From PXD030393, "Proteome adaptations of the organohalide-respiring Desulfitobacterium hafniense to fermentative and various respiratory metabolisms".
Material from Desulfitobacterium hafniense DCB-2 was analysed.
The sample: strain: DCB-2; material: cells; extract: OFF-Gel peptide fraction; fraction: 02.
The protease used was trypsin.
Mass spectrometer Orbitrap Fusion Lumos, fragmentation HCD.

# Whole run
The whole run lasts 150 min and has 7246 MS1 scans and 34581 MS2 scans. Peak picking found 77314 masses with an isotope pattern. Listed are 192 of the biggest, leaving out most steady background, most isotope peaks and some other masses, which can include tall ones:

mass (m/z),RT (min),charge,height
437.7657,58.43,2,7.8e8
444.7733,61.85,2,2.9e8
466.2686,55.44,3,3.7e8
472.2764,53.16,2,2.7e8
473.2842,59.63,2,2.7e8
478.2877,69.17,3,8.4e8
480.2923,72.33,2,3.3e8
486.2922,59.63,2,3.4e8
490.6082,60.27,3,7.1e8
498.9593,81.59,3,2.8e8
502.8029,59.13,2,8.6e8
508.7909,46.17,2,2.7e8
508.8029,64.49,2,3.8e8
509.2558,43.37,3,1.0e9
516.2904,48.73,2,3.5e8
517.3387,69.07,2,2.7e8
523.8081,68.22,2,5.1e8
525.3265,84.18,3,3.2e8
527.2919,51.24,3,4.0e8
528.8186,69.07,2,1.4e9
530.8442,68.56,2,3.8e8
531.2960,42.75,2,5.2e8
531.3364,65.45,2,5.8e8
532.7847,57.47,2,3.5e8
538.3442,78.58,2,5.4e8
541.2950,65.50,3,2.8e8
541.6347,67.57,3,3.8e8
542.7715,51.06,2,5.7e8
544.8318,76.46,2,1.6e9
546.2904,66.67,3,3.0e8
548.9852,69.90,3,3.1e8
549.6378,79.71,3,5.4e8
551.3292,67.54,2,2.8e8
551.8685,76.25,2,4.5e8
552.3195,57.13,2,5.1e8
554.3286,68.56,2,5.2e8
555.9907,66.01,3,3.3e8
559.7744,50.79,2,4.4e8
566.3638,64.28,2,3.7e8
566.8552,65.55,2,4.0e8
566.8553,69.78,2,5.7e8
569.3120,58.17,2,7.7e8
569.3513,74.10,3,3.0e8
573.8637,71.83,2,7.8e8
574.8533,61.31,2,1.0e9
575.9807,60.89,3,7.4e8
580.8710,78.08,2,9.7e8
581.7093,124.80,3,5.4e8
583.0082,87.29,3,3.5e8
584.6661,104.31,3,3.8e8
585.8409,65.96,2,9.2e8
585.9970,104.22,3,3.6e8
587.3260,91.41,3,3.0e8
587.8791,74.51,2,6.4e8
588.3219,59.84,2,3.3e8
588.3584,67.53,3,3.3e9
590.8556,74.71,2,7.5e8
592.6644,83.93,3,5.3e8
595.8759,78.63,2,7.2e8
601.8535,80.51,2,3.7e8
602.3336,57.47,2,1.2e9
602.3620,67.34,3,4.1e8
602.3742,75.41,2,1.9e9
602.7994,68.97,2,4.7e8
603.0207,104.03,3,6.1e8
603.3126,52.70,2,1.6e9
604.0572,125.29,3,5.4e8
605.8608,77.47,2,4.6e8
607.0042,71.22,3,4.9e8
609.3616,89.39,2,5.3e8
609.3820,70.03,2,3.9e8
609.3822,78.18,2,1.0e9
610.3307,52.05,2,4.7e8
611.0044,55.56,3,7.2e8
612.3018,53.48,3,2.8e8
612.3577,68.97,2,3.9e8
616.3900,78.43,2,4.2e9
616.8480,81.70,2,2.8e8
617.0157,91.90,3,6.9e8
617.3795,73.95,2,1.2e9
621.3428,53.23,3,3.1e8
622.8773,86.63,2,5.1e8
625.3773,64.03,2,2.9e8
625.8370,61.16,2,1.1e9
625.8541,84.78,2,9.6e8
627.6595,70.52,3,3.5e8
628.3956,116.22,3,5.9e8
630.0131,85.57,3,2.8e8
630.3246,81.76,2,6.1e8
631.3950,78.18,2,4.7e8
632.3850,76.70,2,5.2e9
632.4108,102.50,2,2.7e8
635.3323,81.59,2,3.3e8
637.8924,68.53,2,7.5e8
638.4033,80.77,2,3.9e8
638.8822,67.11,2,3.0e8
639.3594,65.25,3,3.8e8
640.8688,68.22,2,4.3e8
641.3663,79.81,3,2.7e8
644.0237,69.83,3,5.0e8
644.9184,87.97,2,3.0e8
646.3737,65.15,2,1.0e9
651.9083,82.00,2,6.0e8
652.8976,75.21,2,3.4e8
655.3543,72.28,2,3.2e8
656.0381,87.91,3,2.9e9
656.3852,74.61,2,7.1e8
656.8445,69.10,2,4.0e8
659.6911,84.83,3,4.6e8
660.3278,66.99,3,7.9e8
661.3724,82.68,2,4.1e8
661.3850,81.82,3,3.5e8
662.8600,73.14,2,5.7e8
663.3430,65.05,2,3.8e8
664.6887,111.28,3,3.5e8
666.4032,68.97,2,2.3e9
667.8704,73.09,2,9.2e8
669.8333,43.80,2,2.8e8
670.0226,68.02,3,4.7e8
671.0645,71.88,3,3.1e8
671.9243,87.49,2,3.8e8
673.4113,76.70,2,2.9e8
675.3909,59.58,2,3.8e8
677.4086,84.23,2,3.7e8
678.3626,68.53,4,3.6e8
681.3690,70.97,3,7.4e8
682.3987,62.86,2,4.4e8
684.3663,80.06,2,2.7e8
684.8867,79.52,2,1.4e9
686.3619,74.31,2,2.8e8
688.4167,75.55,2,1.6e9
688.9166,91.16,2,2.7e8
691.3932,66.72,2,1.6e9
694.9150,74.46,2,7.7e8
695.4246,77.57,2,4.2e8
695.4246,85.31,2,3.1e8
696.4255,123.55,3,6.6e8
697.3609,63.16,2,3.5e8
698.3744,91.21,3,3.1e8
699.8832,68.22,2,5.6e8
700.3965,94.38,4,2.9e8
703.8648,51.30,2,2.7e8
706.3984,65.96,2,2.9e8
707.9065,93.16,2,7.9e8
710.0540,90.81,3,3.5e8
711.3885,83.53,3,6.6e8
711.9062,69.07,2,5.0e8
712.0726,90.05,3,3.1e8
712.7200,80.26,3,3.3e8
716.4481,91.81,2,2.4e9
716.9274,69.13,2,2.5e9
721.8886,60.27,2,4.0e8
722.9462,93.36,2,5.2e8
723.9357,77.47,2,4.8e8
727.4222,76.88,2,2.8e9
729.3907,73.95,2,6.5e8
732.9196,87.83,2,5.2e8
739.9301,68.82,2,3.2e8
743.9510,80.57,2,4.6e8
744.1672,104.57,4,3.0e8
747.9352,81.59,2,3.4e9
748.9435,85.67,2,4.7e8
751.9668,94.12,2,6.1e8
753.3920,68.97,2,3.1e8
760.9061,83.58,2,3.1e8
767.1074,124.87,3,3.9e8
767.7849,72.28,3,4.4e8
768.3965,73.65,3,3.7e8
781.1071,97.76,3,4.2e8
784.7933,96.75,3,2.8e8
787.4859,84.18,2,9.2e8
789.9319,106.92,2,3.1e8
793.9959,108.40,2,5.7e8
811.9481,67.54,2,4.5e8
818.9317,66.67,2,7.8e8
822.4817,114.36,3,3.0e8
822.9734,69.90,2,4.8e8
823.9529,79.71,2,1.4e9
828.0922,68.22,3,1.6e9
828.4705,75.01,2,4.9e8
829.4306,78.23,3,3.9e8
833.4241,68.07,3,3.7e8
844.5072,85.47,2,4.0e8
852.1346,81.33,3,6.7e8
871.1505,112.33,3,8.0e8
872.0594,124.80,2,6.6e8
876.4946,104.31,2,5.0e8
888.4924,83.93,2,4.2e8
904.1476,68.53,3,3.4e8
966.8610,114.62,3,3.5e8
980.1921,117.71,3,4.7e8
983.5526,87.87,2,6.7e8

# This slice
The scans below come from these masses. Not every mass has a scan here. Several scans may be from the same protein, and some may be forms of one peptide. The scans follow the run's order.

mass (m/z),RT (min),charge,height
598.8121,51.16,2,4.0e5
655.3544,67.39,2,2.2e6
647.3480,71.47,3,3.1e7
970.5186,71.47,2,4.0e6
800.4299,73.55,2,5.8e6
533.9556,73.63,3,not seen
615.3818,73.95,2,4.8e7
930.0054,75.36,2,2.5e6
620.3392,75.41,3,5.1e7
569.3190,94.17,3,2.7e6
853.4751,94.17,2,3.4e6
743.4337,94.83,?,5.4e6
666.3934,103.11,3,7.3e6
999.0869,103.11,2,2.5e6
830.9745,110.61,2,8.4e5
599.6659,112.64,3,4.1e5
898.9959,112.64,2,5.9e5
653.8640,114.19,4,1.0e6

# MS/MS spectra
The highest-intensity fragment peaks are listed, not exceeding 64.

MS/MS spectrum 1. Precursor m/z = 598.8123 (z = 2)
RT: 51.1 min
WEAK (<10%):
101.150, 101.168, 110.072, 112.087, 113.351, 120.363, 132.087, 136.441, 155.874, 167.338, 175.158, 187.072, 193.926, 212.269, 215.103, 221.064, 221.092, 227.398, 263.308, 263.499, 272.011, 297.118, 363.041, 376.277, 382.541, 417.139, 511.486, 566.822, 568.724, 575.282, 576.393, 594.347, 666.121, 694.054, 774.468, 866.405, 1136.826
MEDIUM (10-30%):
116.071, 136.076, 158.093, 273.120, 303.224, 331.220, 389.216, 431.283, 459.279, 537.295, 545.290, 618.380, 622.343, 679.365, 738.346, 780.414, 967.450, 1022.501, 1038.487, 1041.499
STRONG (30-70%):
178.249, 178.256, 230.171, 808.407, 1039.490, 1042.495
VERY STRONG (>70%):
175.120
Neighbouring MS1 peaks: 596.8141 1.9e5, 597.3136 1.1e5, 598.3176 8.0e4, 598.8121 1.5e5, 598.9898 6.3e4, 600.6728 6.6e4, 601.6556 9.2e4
First choice: [+229.1629]-TQYGEVDR
Estimated probability: 99%
From: Stage 0 sporulation protein A homolog (Dhaf_4540, B8FWP3)
Peak annotations:
m/z 175.120: y1
m/z 389.216: y3
m/z 575.282: y5
m/z 738.346: y6
m/z 866.405: y7
m/z 331.220: b1
m/z 459.279: b2
m/z 622.343: b3
m/z 679.365: b4
m/z 808.407: b5
m/z 1022.501: b7
m/z 158.093: y1-17
m/z 273.120: y2-17
m/z 303.224: a1
m/z 431.283: a2
m/z 594.347: a3
m/z 780.414: a5
m/z 187.072: internal-GE
m/z 215.103: internal-VD
m/z 221.092: internal-YG
m/z 112.087: R-17 immonium
m/z 136.076: Y immonium
m/z 230.171: tag ion

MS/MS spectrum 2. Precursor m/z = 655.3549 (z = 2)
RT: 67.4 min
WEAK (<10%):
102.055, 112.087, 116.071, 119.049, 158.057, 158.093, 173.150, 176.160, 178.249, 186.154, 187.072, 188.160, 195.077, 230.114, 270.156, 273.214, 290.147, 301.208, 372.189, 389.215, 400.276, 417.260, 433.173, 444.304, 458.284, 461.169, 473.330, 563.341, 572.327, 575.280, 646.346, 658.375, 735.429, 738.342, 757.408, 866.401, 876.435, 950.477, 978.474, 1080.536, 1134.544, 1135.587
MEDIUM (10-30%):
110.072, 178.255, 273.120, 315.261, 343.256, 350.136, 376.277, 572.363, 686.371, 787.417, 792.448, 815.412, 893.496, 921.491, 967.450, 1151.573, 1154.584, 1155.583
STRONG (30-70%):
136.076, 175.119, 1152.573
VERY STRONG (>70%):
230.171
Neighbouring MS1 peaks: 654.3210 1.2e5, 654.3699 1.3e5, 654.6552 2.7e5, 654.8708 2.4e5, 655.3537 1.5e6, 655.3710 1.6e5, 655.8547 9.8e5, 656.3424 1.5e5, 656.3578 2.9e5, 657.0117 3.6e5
Compared with scan 1, this peptide measures about 113.09 Da heavier. Shared peaks include that scan's y1, y3, y5, y6 and y7. Moved by the same mass: that scan's b1 to 444.304 (b2 here), b2 to 572.363 (b3 here), b3 to 735.429 (b4 here), b4 to 792.448 (b5 here), b5 to 921.491 (b6 here).
First choice: [+229.1629]-LTQYGEVDR
Estimated probability: 99%
From: Stage 0 sporulation protein A homolog (Dhaf_4540, B8FWP3)
Peak annotations:
m/z 175.119: y1
m/z 290.147: y2
m/z 389.215: y3
m/z 575.280: y5
m/z 738.342: y6
m/z 866.401: y7
m/z 967.450: y8
m/z 343.256: b1
m/z 444.304: b2
m/z 572.363: b3
m/z 735.429: b4
m/z 792.448: b5
m/z 921.491: b6
m/z 1135.587: b8
m/z 158.093: y1-17
m/z 273.120: y2-17
m/z 372.189: y3-17
m/z 315.261: a1
m/z 893.496: a6
m/z 646.346: precursor-18^2+
m/z 187.072: internal-GE
m/z 230.114: internal-TQ
m/z 350.136: internal-YGE
m/z 102.055: E immonium
m/z 112.087: R-17 immonium
m/z 136.076: Y immonium
m/z 230.171: tag ion

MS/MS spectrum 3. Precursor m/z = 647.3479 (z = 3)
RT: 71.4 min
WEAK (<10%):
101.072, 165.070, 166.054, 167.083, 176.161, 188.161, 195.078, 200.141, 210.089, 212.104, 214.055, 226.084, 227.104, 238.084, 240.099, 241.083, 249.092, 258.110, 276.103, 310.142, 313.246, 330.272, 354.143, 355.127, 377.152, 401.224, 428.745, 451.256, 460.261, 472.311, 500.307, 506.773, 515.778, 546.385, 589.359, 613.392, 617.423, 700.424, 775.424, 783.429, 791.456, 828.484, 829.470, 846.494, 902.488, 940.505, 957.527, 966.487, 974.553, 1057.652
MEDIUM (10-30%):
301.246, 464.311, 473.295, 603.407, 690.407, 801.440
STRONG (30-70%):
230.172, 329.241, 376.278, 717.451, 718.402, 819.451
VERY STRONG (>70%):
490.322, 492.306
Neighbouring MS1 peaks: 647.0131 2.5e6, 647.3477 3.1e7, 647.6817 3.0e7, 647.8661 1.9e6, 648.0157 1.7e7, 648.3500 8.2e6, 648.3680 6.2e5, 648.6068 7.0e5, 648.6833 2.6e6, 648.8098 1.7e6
First choice: [+229.1629]-VYPETM[+15.9949]QENINK[+229.1629]
Estimated probability: 99%
From: Adenylosuccinate lyase (Dhaf_1473, B8FP00)
Peak annotations:
m/z 376.278: y1
m/z 490.322: y2
m/z 603.407: y3
m/z 717.451: y4
m/z 846.494: y5
m/z 974.553: y6
m/z 329.241: b1
m/z 492.306: b2
m/z 589.359: b3
m/z 718.402: b4
m/z 819.451: b5
m/z 966.487: b6
m/z 472.311: y2-18
m/z 473.295: y2-17
m/z 700.424: y4-17
m/z 828.484: y5-18
m/z 829.470: y5-17
m/z 957.527: y6-17
m/z 801.440: b5-18
m/z 902.488: b6-64
m/z 301.246: a1
m/z 464.311: a2
m/z 690.407: a4
m/z 791.456: a5
m/z 227.104: internal-PE
m/z 240.099: internal-QE-18
m/z 249.092: internal-TM[+15.9949]
m/z 258.110: internal-QE
m/z 276.103: internal-M[+15.9949]Q
m/z 377.152: internal-TM[+15.9949]Q
m/z 101.072: Q immonium
m/z 230.172: tag ion

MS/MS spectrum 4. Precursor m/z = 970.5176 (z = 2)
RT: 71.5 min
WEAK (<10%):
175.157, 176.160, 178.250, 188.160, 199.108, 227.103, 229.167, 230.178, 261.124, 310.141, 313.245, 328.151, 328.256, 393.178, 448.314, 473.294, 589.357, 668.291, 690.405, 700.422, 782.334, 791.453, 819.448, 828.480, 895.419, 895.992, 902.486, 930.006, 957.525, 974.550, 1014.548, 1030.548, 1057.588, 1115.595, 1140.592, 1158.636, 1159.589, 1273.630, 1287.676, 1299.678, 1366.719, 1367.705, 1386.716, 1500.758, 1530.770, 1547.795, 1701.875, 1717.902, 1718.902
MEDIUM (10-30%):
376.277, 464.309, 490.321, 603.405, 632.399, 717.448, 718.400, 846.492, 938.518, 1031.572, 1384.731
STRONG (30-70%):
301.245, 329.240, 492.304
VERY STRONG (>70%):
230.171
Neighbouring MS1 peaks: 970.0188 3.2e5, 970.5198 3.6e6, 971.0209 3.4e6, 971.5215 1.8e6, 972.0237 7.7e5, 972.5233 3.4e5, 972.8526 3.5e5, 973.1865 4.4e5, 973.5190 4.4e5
The same neutral mass as scan 3, in a different charge state and at about the same time. Recurring here: scan 3's b4, b5, y1, y2, y3, y4, y5 and y6.
First choice: [+229.1629]-VYPETM[+15.9949]QENINK[+229.1629]
Estimated probability: 99%
From: Adenylosuccinate lyase (Dhaf_1473, B8FP00)
Peak annotations:
m/z 376.277: y1
m/z 490.321: y2
m/z 603.405: y3
m/z 717.448: y4
m/z 846.492: y5
m/z 974.550: y6
m/z 329.240: b1
m/z 492.304: b2
m/z 589.357: b3
m/z 718.400: b4
m/z 819.448: b5
m/z 473.294: y2-17
m/z 700.422: y4-17
m/z 828.480: y5-18
m/z 957.525: y6-17
m/z 1057.588: y7-64
m/z 1158.636: y8-64
m/z 1287.676: y9-64
m/z 1384.731: y10-64
m/z 1547.795: y11-64
m/z 902.486: b6-64
m/z 1030.548: b7-64
m/z 1159.589: b8-64
m/z 1273.630: b9-64
m/z 1386.716: b10-64
m/z 1500.758: b11-64
m/z 301.245: a1
m/z 464.309: a2
m/z 690.405: a4
m/z 791.453: a5
m/z 938.518: precursor-64^2+
m/z 199.108: internal-PE-28
m/z 227.103: internal-PE
m/z 261.124: internal-YP
m/z 310.141: internal-PET-18
m/z 328.151: internal-PET
m/z 230.171: tag ion

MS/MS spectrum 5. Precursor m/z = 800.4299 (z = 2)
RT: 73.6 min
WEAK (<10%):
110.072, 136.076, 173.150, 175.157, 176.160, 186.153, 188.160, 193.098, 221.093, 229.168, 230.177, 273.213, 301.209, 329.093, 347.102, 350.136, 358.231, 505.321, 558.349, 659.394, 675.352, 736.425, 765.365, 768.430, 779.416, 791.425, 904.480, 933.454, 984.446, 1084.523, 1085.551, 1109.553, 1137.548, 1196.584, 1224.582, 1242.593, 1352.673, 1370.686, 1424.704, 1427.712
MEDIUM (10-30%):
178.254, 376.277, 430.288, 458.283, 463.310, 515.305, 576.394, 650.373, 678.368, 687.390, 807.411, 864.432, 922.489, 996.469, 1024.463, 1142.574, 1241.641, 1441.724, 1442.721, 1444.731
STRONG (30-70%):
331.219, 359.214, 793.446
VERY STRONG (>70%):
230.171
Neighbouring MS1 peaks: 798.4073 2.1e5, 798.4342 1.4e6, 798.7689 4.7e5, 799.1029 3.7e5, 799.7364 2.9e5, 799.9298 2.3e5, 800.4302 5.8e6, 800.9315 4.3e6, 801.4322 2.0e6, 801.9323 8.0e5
First choice: [+229.1629]-EVGYEGC[+57.0215]LSK[+229.1629]
Estimated probability: 99%
From: Stage 0 sporulation protein A homolog (Dhaf_4540, B8FWP3)
Peak annotations:
m/z 376.277: y1
m/z 463.310: y2
m/z 576.394: y3
m/z 736.425: y4
m/z 793.446: y5
m/z 922.489: y6
m/z 1085.551: y7
m/z 1142.574: y8
m/z 1241.641: y9
m/z 359.214: b1
m/z 458.283: b2
m/z 515.305: b3
m/z 678.368: b4
m/z 807.411: b5
m/z 864.432: b6
m/z 1024.463: b7
m/z 1137.548: b8
m/z 1224.582: b9
m/z 904.480: y6-18
m/z 331.219: a1
m/z 430.288: a2
m/z 650.373: a4
m/z 779.416: a5
m/z 996.469: a7
m/z 1109.553: a8
m/z 1196.584: a9
m/z 791.425: precursor-18^2+
m/z 193.098: internal-GY-28
m/z 221.093: internal-GY
m/z 329.093: internal-EGC[+57.0215]-18
m/z 347.102: internal-EGC[+57.0215]
m/z 350.136: internal-GYE
m/z 136.076: Y immonium
m/z 230.171: tag ion

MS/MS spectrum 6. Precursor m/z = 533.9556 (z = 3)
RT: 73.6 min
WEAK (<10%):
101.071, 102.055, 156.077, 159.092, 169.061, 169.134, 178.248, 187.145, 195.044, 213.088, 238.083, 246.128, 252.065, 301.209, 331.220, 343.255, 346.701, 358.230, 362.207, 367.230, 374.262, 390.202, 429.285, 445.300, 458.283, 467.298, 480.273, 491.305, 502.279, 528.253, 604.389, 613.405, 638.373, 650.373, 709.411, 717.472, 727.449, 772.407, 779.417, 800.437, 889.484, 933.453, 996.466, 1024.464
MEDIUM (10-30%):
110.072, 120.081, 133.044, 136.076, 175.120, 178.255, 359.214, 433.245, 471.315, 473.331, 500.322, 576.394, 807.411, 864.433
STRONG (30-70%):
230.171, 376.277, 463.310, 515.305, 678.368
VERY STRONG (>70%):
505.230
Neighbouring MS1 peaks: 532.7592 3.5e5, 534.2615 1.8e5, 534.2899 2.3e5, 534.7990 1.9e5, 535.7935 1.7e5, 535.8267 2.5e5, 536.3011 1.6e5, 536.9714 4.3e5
Same neutral mass as scan 5, in a different charge state and at about the same time. The peaks in common include that scan's b3, b4, b5, b6, b7, y1, y2 and y3.
First choice: [+229.1629]-EVGYEGC[+57.0215]LSK[+229.1629]
Estimated probability: 99%
From: Stage 0 sporulation protein A homolog (Dhaf_4540, B8FWP3)
Peak annotations:
m/z 376.277: y1
m/z 463.310: y2
m/z 576.394: y3
m/z 359.214: b1
m/z 458.283: b2
m/z 515.305: b3
m/z 678.368: b4
m/z 807.411: b5
m/z 864.433: b6
m/z 1024.464: b7
m/z 445.300: y2-18
m/z 331.220: a1
m/z 650.373: a4
m/z 779.417: a5
m/z 996.466: a7
m/z 102.055: E immonium
m/z 133.044: C(cam) immonium
m/z 136.076: Y immonium
m/z 230.171: tag ion

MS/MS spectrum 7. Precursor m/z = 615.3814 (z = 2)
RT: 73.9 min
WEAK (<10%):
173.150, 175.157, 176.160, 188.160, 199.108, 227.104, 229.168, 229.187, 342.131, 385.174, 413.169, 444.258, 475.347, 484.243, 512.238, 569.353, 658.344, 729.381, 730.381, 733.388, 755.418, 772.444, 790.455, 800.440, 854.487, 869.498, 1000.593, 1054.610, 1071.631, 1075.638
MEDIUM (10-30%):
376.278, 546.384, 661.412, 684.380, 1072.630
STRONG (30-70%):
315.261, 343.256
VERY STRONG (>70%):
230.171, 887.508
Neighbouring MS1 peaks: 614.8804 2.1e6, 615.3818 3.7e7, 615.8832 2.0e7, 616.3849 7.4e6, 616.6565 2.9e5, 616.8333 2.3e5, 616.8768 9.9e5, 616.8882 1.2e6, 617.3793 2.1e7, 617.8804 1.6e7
First choice: [+229.1629]-IPEDAVK[+229.1629]
Estimated probability: 99%
From: Adenylosuccinate lyase (Dhaf_1473, B8FP00)
Peak annotations:
m/z 376.278: y1
m/z 475.347: y2
m/z 546.384: y3
m/z 661.412: y4
m/z 790.455: y5
m/z 887.508: y6
m/z 444.258: y6^2+
m/z 343.256: b1
m/z 569.353: b3
m/z 684.380: b4
m/z 755.418: b5
m/z 854.487: b6
m/z 772.444: y5-18
m/z 869.498: y6-18
m/z 315.261: a1
m/z 199.108: internal-PE-28
m/z 227.104: internal-PE
m/z 342.131: internal-PED
m/z 413.169: internal-PEDA
m/z 512.238: internal-PEDAV
m/z 230.171: tag ion

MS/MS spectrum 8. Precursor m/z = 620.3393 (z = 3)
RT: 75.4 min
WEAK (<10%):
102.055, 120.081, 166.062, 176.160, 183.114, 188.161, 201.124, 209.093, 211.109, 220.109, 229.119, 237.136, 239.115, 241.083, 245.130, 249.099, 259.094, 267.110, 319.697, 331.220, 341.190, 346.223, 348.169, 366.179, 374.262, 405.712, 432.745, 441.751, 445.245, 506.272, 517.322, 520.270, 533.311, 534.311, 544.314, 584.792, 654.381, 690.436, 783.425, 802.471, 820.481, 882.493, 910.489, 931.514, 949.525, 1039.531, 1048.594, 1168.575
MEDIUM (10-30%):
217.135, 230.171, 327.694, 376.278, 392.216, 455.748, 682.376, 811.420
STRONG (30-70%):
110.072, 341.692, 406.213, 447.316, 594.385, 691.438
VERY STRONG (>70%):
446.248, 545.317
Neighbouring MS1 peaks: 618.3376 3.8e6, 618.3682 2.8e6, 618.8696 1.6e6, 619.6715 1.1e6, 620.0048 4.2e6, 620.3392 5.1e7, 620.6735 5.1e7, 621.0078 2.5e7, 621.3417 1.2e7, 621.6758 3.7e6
First choice: [+229.1629]-TDVHEVEEPFAK[+229.1629]
Estimated probability: 99%
From: Adenylosuccinate lyase (Dhaf_1473, B8FP00)
Peak annotations:
m/z 376.278: y1
m/z 447.316: y2
m/z 594.385: y3
m/z 691.438: y4
m/z 346.223: y4^2+
m/z 820.481: y5
m/z 949.525: y6
m/z 1048.594: y7
m/z 331.220: b1
m/z 446.248: b2
m/z 545.317: b3
m/z 682.376: b4
m/z 341.692: b4^2+
m/z 811.420: b5
m/z 406.213: b5^2+
m/z 910.489: b6
m/z 455.748: b6^2+
m/z 1039.531: b7
m/z 520.270: b7^2+
m/z 1168.575: b8
m/z 584.792: b8^2+
m/z 802.471: y5-18
m/z 931.514: y6-18
m/z 517.322: a3
m/z 654.381: a4
m/z 783.425: a5
m/z 882.493: a6
m/z 201.124: internal-EV-28
m/z 211.109: internal-EV-18
m/z 217.135: internal-PF-28
m/z 229.119: internal-EV
m/z 237.136: internal-VH
m/z 239.115: internal-HE-28
m/z 241.083: internal-EE-18
m/z 245.130: internal-PF
m/z 249.099: internal-HE-18
m/z 259.094: internal-EE
m/z 267.110: internal-HE
m/z 348.169: internal-VHE-18
m/z 366.179: internal-VHE
m/z 102.055: E immonium
m/z 110.072: H immonium
m/z 120.081: F immonium
m/z 230.171: tag ion

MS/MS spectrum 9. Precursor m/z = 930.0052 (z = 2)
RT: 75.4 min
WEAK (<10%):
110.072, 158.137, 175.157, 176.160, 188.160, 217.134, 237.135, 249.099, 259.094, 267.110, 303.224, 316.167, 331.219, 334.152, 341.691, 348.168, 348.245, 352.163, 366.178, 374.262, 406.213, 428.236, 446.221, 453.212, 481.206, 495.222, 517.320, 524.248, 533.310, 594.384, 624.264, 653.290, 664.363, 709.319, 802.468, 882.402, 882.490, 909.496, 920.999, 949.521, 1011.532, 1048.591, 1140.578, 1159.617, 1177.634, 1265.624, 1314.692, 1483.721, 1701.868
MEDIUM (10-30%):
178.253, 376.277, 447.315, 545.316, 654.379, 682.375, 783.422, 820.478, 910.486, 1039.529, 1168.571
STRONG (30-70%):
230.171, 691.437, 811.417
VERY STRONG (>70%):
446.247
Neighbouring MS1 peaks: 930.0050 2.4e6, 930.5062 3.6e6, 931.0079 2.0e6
Same neutral mass as scan 8, in a different charge state and at about the same time. The peaks in common include that scan's b8, y1, y2, y3, y4, y5, y6 and y7.
First choice: [+229.1629]-TDVHEVEEPFAK[+229.1629]
Estimated probability: 99%
From: Adenylosuccinate lyase (Dhaf_1473, B8FP00)
Peak annotations:
m/z 376.277: y1
m/z 447.315: y2
m/z 594.384: y3
m/z 691.437: y4
m/z 820.478: y5
m/z 949.521: y6
m/z 1048.591: y7
m/z 1177.634: y8
m/z 1314.692: y9
m/z 331.219: b1
m/z 446.247: b2
m/z 545.316: b3
m/z 682.375: b4
m/z 811.417: b5
m/z 910.486: b6
m/z 1039.529: b7
m/z 1168.571: b8
m/z 1265.624: b9
m/z 1483.721: b11
m/z 802.468: y5-18
m/z 1159.617: y8-18
m/z 428.236: b2-18
m/z 664.363: b4-18
m/z 303.224: a1
m/z 517.320: a3
m/z 654.379: a4
m/z 783.422: a5
m/z 882.490: a6
m/z 1011.532: a7
m/z 1140.578: a8
m/z 920.999: precursor-18^2+
m/z 237.135: internal-VH
m/z 249.099: internal-HE-18
m/z 259.094: internal-EE
m/z 267.110: internal-HE
m/z 316.167: internal-PFA
m/z 348.168: internal-VHE-18
m/z 352.163: internal-DVH
m/z 366.178: internal-VHE
m/z 481.206: internal-DVHE
m/z 495.222: internal-HEVE
m/z 110.072: H immonium
m/z 230.171: tag ion

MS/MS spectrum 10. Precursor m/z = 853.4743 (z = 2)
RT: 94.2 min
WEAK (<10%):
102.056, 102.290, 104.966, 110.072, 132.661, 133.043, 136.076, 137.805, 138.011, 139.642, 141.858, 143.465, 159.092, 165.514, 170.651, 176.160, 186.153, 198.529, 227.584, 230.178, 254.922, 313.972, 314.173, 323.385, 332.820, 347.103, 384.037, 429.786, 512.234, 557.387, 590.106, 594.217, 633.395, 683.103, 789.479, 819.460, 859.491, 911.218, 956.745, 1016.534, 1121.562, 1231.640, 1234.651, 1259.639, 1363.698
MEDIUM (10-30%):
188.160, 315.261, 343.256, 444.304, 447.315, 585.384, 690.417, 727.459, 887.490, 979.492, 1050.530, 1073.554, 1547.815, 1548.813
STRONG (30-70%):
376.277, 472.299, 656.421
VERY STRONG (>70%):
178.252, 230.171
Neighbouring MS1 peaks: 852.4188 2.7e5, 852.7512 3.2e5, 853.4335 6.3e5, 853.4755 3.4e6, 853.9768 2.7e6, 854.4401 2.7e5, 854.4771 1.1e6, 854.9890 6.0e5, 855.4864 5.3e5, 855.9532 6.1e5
First choice: [+229.1629]-IEIAAC[+57.0215]EGWAK[+229.1629]
Estimated probability: 99%
From: Adenylosuccinate lyase (Dhaf_1473, B8FP00)
Peak annotations:
m/z 376.277: y1
m/z 447.315: y2
m/z 633.395: y3
m/z 690.417: y4
m/z 819.460: y5
m/z 979.492: y6
m/z 1050.530: y7
m/z 1121.562: y8
m/z 1234.651: y9
m/z 1363.698: y10
m/z 343.256: b1
m/z 472.299: b2
m/z 585.384: b3
m/z 656.421: b4
m/z 727.459: b5
m/z 887.490: b6
m/z 1016.534: b7
m/z 1073.554: b8
m/z 1259.639: b9
m/z 315.261: a1
m/z 444.304: a2
m/z 557.387: a3
m/z 859.491: a6
m/z 1231.640: a9
m/z 314.173: internal-EIA
m/z 347.103: internal-C[+57.0215]EG
m/z 102.056: E immonium
m/z 133.043: C(cam) immonium
m/z 159.092: W immonium
m/z 230.171: tag ion

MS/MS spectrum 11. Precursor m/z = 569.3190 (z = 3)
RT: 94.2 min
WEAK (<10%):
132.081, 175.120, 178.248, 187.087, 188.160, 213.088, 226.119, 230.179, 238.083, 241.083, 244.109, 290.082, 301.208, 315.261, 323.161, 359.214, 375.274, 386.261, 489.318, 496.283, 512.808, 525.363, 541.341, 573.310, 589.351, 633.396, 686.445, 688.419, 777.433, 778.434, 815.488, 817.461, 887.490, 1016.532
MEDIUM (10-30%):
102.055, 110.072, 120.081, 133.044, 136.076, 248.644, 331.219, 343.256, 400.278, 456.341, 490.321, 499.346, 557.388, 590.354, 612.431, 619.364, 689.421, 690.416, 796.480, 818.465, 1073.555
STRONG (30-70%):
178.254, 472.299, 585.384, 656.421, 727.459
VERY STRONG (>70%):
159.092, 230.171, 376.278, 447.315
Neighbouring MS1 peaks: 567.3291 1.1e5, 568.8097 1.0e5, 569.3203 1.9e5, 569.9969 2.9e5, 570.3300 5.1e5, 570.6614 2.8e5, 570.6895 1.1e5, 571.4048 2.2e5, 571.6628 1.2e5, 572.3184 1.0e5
Same neutral mass as scan 10, in a different charge state and at about the same time. Shared peaks include that scan's b5, b6, b7, b8, y1, y2, y3 and y4.
First choice: [+229.1629]-IEIAAC[+57.0215]EGWAK[+229.1629]
Estimated probability: 99%
From: Adenylosuccinate lyase (Dhaf_1473, B8FP00)
Peak annotations:
m/z 376.278: y1
m/z 447.315: y2
m/z 633.396: y3
m/z 690.416: y4
m/z 343.256: b1
m/z 472.299: b2
m/z 585.384: b3
m/z 656.421: b4
m/z 727.459: b5
m/z 887.490: b6
m/z 1016.532: b7
m/z 1073.555: b8
m/z 315.261: a1
m/z 557.388: a3
m/z 244.109: internal-GW
m/z 290.082: internal-C[+57.0215]E
m/z 102.055: E immonium
m/z 133.044: C(cam) immonium
m/z 159.092: W immonium
m/z 230.171: tag ion

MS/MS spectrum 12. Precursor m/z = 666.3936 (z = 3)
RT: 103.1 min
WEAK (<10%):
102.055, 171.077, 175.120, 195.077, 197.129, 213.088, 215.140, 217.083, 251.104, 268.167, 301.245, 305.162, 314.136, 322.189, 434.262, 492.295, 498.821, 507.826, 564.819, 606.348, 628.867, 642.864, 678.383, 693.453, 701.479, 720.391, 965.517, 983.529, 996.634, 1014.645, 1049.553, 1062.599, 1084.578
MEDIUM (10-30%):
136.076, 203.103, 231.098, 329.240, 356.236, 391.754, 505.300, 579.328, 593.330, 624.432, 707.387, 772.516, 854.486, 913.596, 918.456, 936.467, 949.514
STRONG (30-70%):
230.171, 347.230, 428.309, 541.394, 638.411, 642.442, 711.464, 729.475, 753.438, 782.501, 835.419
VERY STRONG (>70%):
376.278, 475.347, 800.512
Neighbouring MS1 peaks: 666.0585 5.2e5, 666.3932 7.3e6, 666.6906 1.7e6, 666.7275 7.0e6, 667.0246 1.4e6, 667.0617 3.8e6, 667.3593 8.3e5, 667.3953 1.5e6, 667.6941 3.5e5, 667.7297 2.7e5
First choice: [+229.1629]-VVLTSALTETDYVK[+229.1629]
Estimated probability: 99%
From: Stage 0 sporulation protein A homolog (Dhaf_4540, B8FWP3)
Peak annotations:
m/z 376.278: y1
m/z 475.347: y2
m/z 638.411: y3
m/z 753.438: y4
m/z 854.486: y5
m/z 983.529: y6
m/z 1084.578: y7
m/z 329.240: b1
m/z 428.309: b2
m/z 541.394: b3
m/z 642.442: b4
m/z 729.475: b5
m/z 800.512: b6
m/z 913.596: b7
m/z 1014.645: b8
m/z 965.517: y6-18
m/z 624.432: b4-18
m/z 711.464: b5-18
m/z 782.501: b6-18
m/z 996.634: b8-18
m/z 301.245: a1
m/z 701.479: a5
m/z 772.516: a6
m/z 197.129: internal-LT-18
m/z 203.103: internal-TE-28
m/z 213.088: internal-TE-18
m/z 215.140: internal-LT
m/z 217.083: internal-TD
m/z 231.098: internal-TE
m/z 102.055: E immonium
m/z 136.076: Y immonium
m/z 230.171: tag ion

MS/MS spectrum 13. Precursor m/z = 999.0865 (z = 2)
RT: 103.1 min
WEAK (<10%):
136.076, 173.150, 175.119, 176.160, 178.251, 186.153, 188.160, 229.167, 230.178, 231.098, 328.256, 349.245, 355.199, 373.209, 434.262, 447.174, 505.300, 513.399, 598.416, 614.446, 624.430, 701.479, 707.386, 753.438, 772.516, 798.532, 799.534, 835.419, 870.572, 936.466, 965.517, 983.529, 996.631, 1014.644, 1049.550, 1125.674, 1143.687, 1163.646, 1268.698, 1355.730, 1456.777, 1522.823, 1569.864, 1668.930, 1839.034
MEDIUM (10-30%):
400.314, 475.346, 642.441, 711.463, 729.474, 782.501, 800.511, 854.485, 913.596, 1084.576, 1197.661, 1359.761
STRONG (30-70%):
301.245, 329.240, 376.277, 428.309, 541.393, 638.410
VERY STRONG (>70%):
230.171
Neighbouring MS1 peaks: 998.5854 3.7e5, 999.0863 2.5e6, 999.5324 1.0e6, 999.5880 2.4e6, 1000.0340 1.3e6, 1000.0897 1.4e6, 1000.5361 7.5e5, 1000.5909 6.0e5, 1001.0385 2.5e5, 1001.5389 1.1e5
The same neutral mass as scan 12, at another charge and at about the same time. Recurring here: scan 12's b8, y1, y2, y3, y4, y5, y6 and y7.
First choice: [+229.1629]-VVLTSALTETDYVK[+229.1629]
Estimated probability: 99%
From: Stage 0 sporulation protein A homolog (Dhaf_4540, B8FWP3)
Peak annotations:
m/z 376.277: y1
m/z 475.346: y2
m/z 638.410: y3
m/z 753.438: y4
m/z 854.485: y5
m/z 983.529: y6
m/z 1084.576: y7
m/z 1197.661: y8
m/z 1268.698: y9
m/z 1355.730: y10
m/z 1456.777: y11
m/z 1569.864: y12
m/z 1668.930: y13
m/z 329.240: b1
m/z 428.309: b2
m/z 541.393: b3
m/z 642.441: b4
m/z 729.474: b5
m/z 800.511: b6
m/z 913.596: b7
m/z 1014.644: b8
m/z 1143.687: b9
m/z 1359.761: b11
m/z 1522.823: b12
m/z 965.517: y6-18
m/z 624.430: b4-18
m/z 711.463: b5-18
m/z 782.501: b6-18
m/z 996.631: b8-18
m/z 1125.674: b9-18
m/z 301.245: a1
m/z 400.314: a2
m/z 513.399: a3
m/z 614.446: a4
m/z 701.479: a5
m/z 772.516: a6
m/z 231.098: internal-TE
m/z 373.209: internal-LTSA
m/z 447.174: internal-TETD
m/z 136.076: Y immonium
m/z 230.171: tag ion

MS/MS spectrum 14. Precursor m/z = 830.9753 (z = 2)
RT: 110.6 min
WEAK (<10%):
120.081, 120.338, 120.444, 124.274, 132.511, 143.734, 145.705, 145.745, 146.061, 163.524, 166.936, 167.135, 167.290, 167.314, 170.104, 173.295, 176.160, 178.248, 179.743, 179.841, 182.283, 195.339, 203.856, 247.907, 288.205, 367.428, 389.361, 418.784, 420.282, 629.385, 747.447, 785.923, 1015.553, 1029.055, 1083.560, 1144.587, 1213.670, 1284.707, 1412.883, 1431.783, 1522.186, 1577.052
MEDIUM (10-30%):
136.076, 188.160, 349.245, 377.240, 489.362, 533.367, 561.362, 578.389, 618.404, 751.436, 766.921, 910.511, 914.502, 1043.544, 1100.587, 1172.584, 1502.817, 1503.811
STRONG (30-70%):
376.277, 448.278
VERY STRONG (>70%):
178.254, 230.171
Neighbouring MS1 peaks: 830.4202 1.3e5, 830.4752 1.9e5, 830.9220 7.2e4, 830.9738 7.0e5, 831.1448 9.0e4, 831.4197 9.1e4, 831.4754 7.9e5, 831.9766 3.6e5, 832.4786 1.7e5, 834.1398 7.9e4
First choice: [+229.1629]-FALW[+3.9949]YEEIK[+229.1629]
Estimated probability: 90%
From: Adenylosuccinate lyase (Dhaf_1473, B8FP00)
Peak annotations:
m/z 376.277: y1
m/z 489.362: y2
m/z 618.404: y3
m/z 747.447: y4
m/z 910.511: y5
m/z 1100.587: y6
m/z 1213.670: y7
m/z 1284.707: y8
m/z 377.240: b1
m/z 448.278: b2
m/z 561.362: b3
m/z 751.436: b4
m/z 914.502: b5
m/z 1043.544: b6
m/z 1172.584: b7
m/z 1083.560: y6-17
m/z 349.245: a1
m/z 420.282: a2
m/z 533.367: a3
m/z 1015.553: a6
m/z 1144.587: a7
m/z 120.081: F immonium
m/z 136.076: Y immonium
m/z 230.171: tag ion

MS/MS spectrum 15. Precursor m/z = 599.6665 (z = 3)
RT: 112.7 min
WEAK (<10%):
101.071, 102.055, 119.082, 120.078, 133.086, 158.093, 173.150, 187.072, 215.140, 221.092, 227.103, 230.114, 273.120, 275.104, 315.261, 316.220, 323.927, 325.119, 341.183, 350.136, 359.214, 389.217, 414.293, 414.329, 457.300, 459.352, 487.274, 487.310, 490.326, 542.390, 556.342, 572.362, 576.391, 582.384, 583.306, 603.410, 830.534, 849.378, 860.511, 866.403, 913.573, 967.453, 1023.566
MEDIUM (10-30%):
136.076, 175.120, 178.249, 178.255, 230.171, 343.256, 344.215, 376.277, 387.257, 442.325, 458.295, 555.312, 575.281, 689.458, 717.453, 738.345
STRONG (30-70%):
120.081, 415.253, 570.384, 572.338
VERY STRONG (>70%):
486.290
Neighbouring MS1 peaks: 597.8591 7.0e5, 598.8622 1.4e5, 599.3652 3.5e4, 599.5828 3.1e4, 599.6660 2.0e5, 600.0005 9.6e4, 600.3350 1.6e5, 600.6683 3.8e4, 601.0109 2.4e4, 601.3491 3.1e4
Compared with scan 2, the neutral mass is about 487.28 Da heavier. Shared peaks include that scan's b1, y1, y3, y5, y6, y7 and y8.
First choice: [+229.1629]-LVQFLTQYGEVDR
Estimated probability: 99%
From: Stage 0 sporulation protein A homolog (Dhaf_4540, B8FWP3)
Peak annotations:
m/z 175.120: y1
m/z 389.217: y3
m/z 575.281: y5
m/z 738.345: y6
m/z 866.403: y7
m/z 967.453: y8
m/z 343.256: b1
m/z 442.325: b2
m/z 570.384: b3
m/z 717.453: b4
m/z 830.534: b5
m/z 158.093: y1-17
m/z 273.120: y2-17
m/z 849.378: y7-17
m/z 913.573: b6-18
m/z 315.261: a1
m/z 414.329: a2
m/z 542.390: a3
m/z 689.458: a4
m/z 350.136: internal-YGE
m/z 101.071: Q immonium
m/z 102.055: E immonium
m/z 120.081: F immonium
m/z 136.076: Y immonium
m/z 230.171: tag ion

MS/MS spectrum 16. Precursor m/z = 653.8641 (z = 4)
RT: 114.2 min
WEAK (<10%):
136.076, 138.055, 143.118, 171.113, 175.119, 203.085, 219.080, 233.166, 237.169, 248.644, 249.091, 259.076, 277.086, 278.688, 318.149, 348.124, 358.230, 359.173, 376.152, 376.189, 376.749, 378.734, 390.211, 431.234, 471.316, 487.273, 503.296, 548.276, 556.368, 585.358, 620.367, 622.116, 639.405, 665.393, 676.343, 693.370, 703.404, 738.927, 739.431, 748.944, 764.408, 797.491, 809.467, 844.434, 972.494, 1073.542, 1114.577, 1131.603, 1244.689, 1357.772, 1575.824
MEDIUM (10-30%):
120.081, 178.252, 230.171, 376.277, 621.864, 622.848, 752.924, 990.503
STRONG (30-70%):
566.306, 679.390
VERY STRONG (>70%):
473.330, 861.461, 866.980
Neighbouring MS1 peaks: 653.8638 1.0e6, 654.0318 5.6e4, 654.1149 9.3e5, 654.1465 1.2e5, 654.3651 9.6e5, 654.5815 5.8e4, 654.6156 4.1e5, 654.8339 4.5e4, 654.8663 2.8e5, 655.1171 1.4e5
First choice: [+229.1629]-QELRPYDIIFLDIM[+15.9949]M[+15.9949]PK[+229.1629]
Estimated probability: 99%
From: Stage 0 sporulation protein A homolog (Dhaf_4540, B8FWP3)
Peak annotations:
m/z 376.277: y1
m/z 473.330: y2
m/z 237.169: y2^2+
m/z 620.367: y3
m/z 358.230: b1
m/z 487.273: b2
m/z 378.734: b4^2+
m/z 1131.603: b7
m/z 566.306: b7^2+
m/z 1244.689: b8
m/z 622.848: b8^2+
m/z 1357.772: b9
m/z 679.390: b9^2+
m/z 752.924: b10^2+
m/z 809.467: b11^2+
m/z 866.980: b12^2+
m/z 556.368: y3-64
m/z 703.404: y4-64
m/z 739.431: b4-17
m/z 1114.577: b7-17
m/z 376.152: internal-PYD
m/z 376.189: internal-FLD
m/z 120.081: F immonium
m/z 136.076: Y immonium
m/z 230.171: tag ion

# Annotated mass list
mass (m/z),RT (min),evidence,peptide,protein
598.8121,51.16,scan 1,[+229.1629]-TQYGEVDR,Stage 0 sporulation protein A homolog (B8FWP3)
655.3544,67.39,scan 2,[+229.1629]-LTQYGEVDR,Stage 0 sporulation protein A homolog (B8FWP3)
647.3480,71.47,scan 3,[+229.1629]-VYPETM[+15.9949]QENINK[+229.1629],Adenylosuccinate lyase (B8FP00)
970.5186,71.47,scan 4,[+229.1629]-VYPETM[+15.9949]QENINK[+229.1629],Adenylosuccinate lyase (B8FP00)
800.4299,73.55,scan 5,[+229.1629]-EVGYEGC[+57.0215]LSK[+229.1629],Stage 0 sporulation protein A homolog (B8FWP3)
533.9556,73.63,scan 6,[+229.1629]-EVGYEGC[+57.0215]LSK[+229.1629],Stage 0 sporulation protein A homolog (B8FWP3)
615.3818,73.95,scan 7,[+229.1629]-IPEDAVK[+229.1629],Adenylosuccinate lyase (B8FP00)
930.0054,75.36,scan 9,[+229.1629]-TDVHEVEEPFAK[+229.1629],Adenylosuccinate lyase (B8FP00)
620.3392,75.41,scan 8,[+229.1629]-TDVHEVEEPFAK[+229.1629],Adenylosuccinate lyase (B8FP00)
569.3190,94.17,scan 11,[+229.1629]-IEIAAC[+57.0215]EGWAK[+229.1629],Adenylosuccinate lyase (B8FP00)
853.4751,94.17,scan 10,[+229.1629]-IEIAAC[+57.0215]EGWAK[+229.1629],Adenylosuccinate lyase (B8FP00)
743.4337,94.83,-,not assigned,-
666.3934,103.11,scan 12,[+229.1629]-VVLTSALTETDYVK[+229.1629],Stage 0 sporulation protein A homolog (B8FWP3)
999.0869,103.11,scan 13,[+229.1629]-VVLTSALTETDYVK[+229.1629],Stage 0 sporulation protein A homolog (B8FWP3)
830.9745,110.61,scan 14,[+229.1629]-FALW[+3.9949]YEEIK[+229.1629],Adenylosuccinate lyase (B8FP00)
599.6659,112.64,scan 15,[+229.1629]-LVQFLTQYGEVDR,Stage 0 sporulation protein A homolog (B8FWP3)
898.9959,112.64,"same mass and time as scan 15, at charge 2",[+229.1629]-LVQFLTQYGEVDR,Stage 0 sporulation protein A homolog (B8FWP3)
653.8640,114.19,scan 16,[+229.1629]-QELRPYDIIFLDIM[+15.9949]M[+15.9949]PK[+229.1629],Stage 0 sporulation protein A homolog (B8FWP3)

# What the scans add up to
- Scans 1, 2, 5, 6, 12, 13, 15 and 16: 6 peptides of Stage 0 sporulation protein A homolog (Dhaf_4540, B8FWP3). These scans cover residues 16-28, 44-60, 87-100 and 104-113 of its 128 residues.
- Scans 3, 4, 7, 8, 9, 10, 11 and 14: 5 peptides of Adenylosuccinate lyase (Dhaf_1473, B8FP00). These scans cover residues 26-36, 40-46, 154-162, 246-257 and 336-347 of its 431 residues.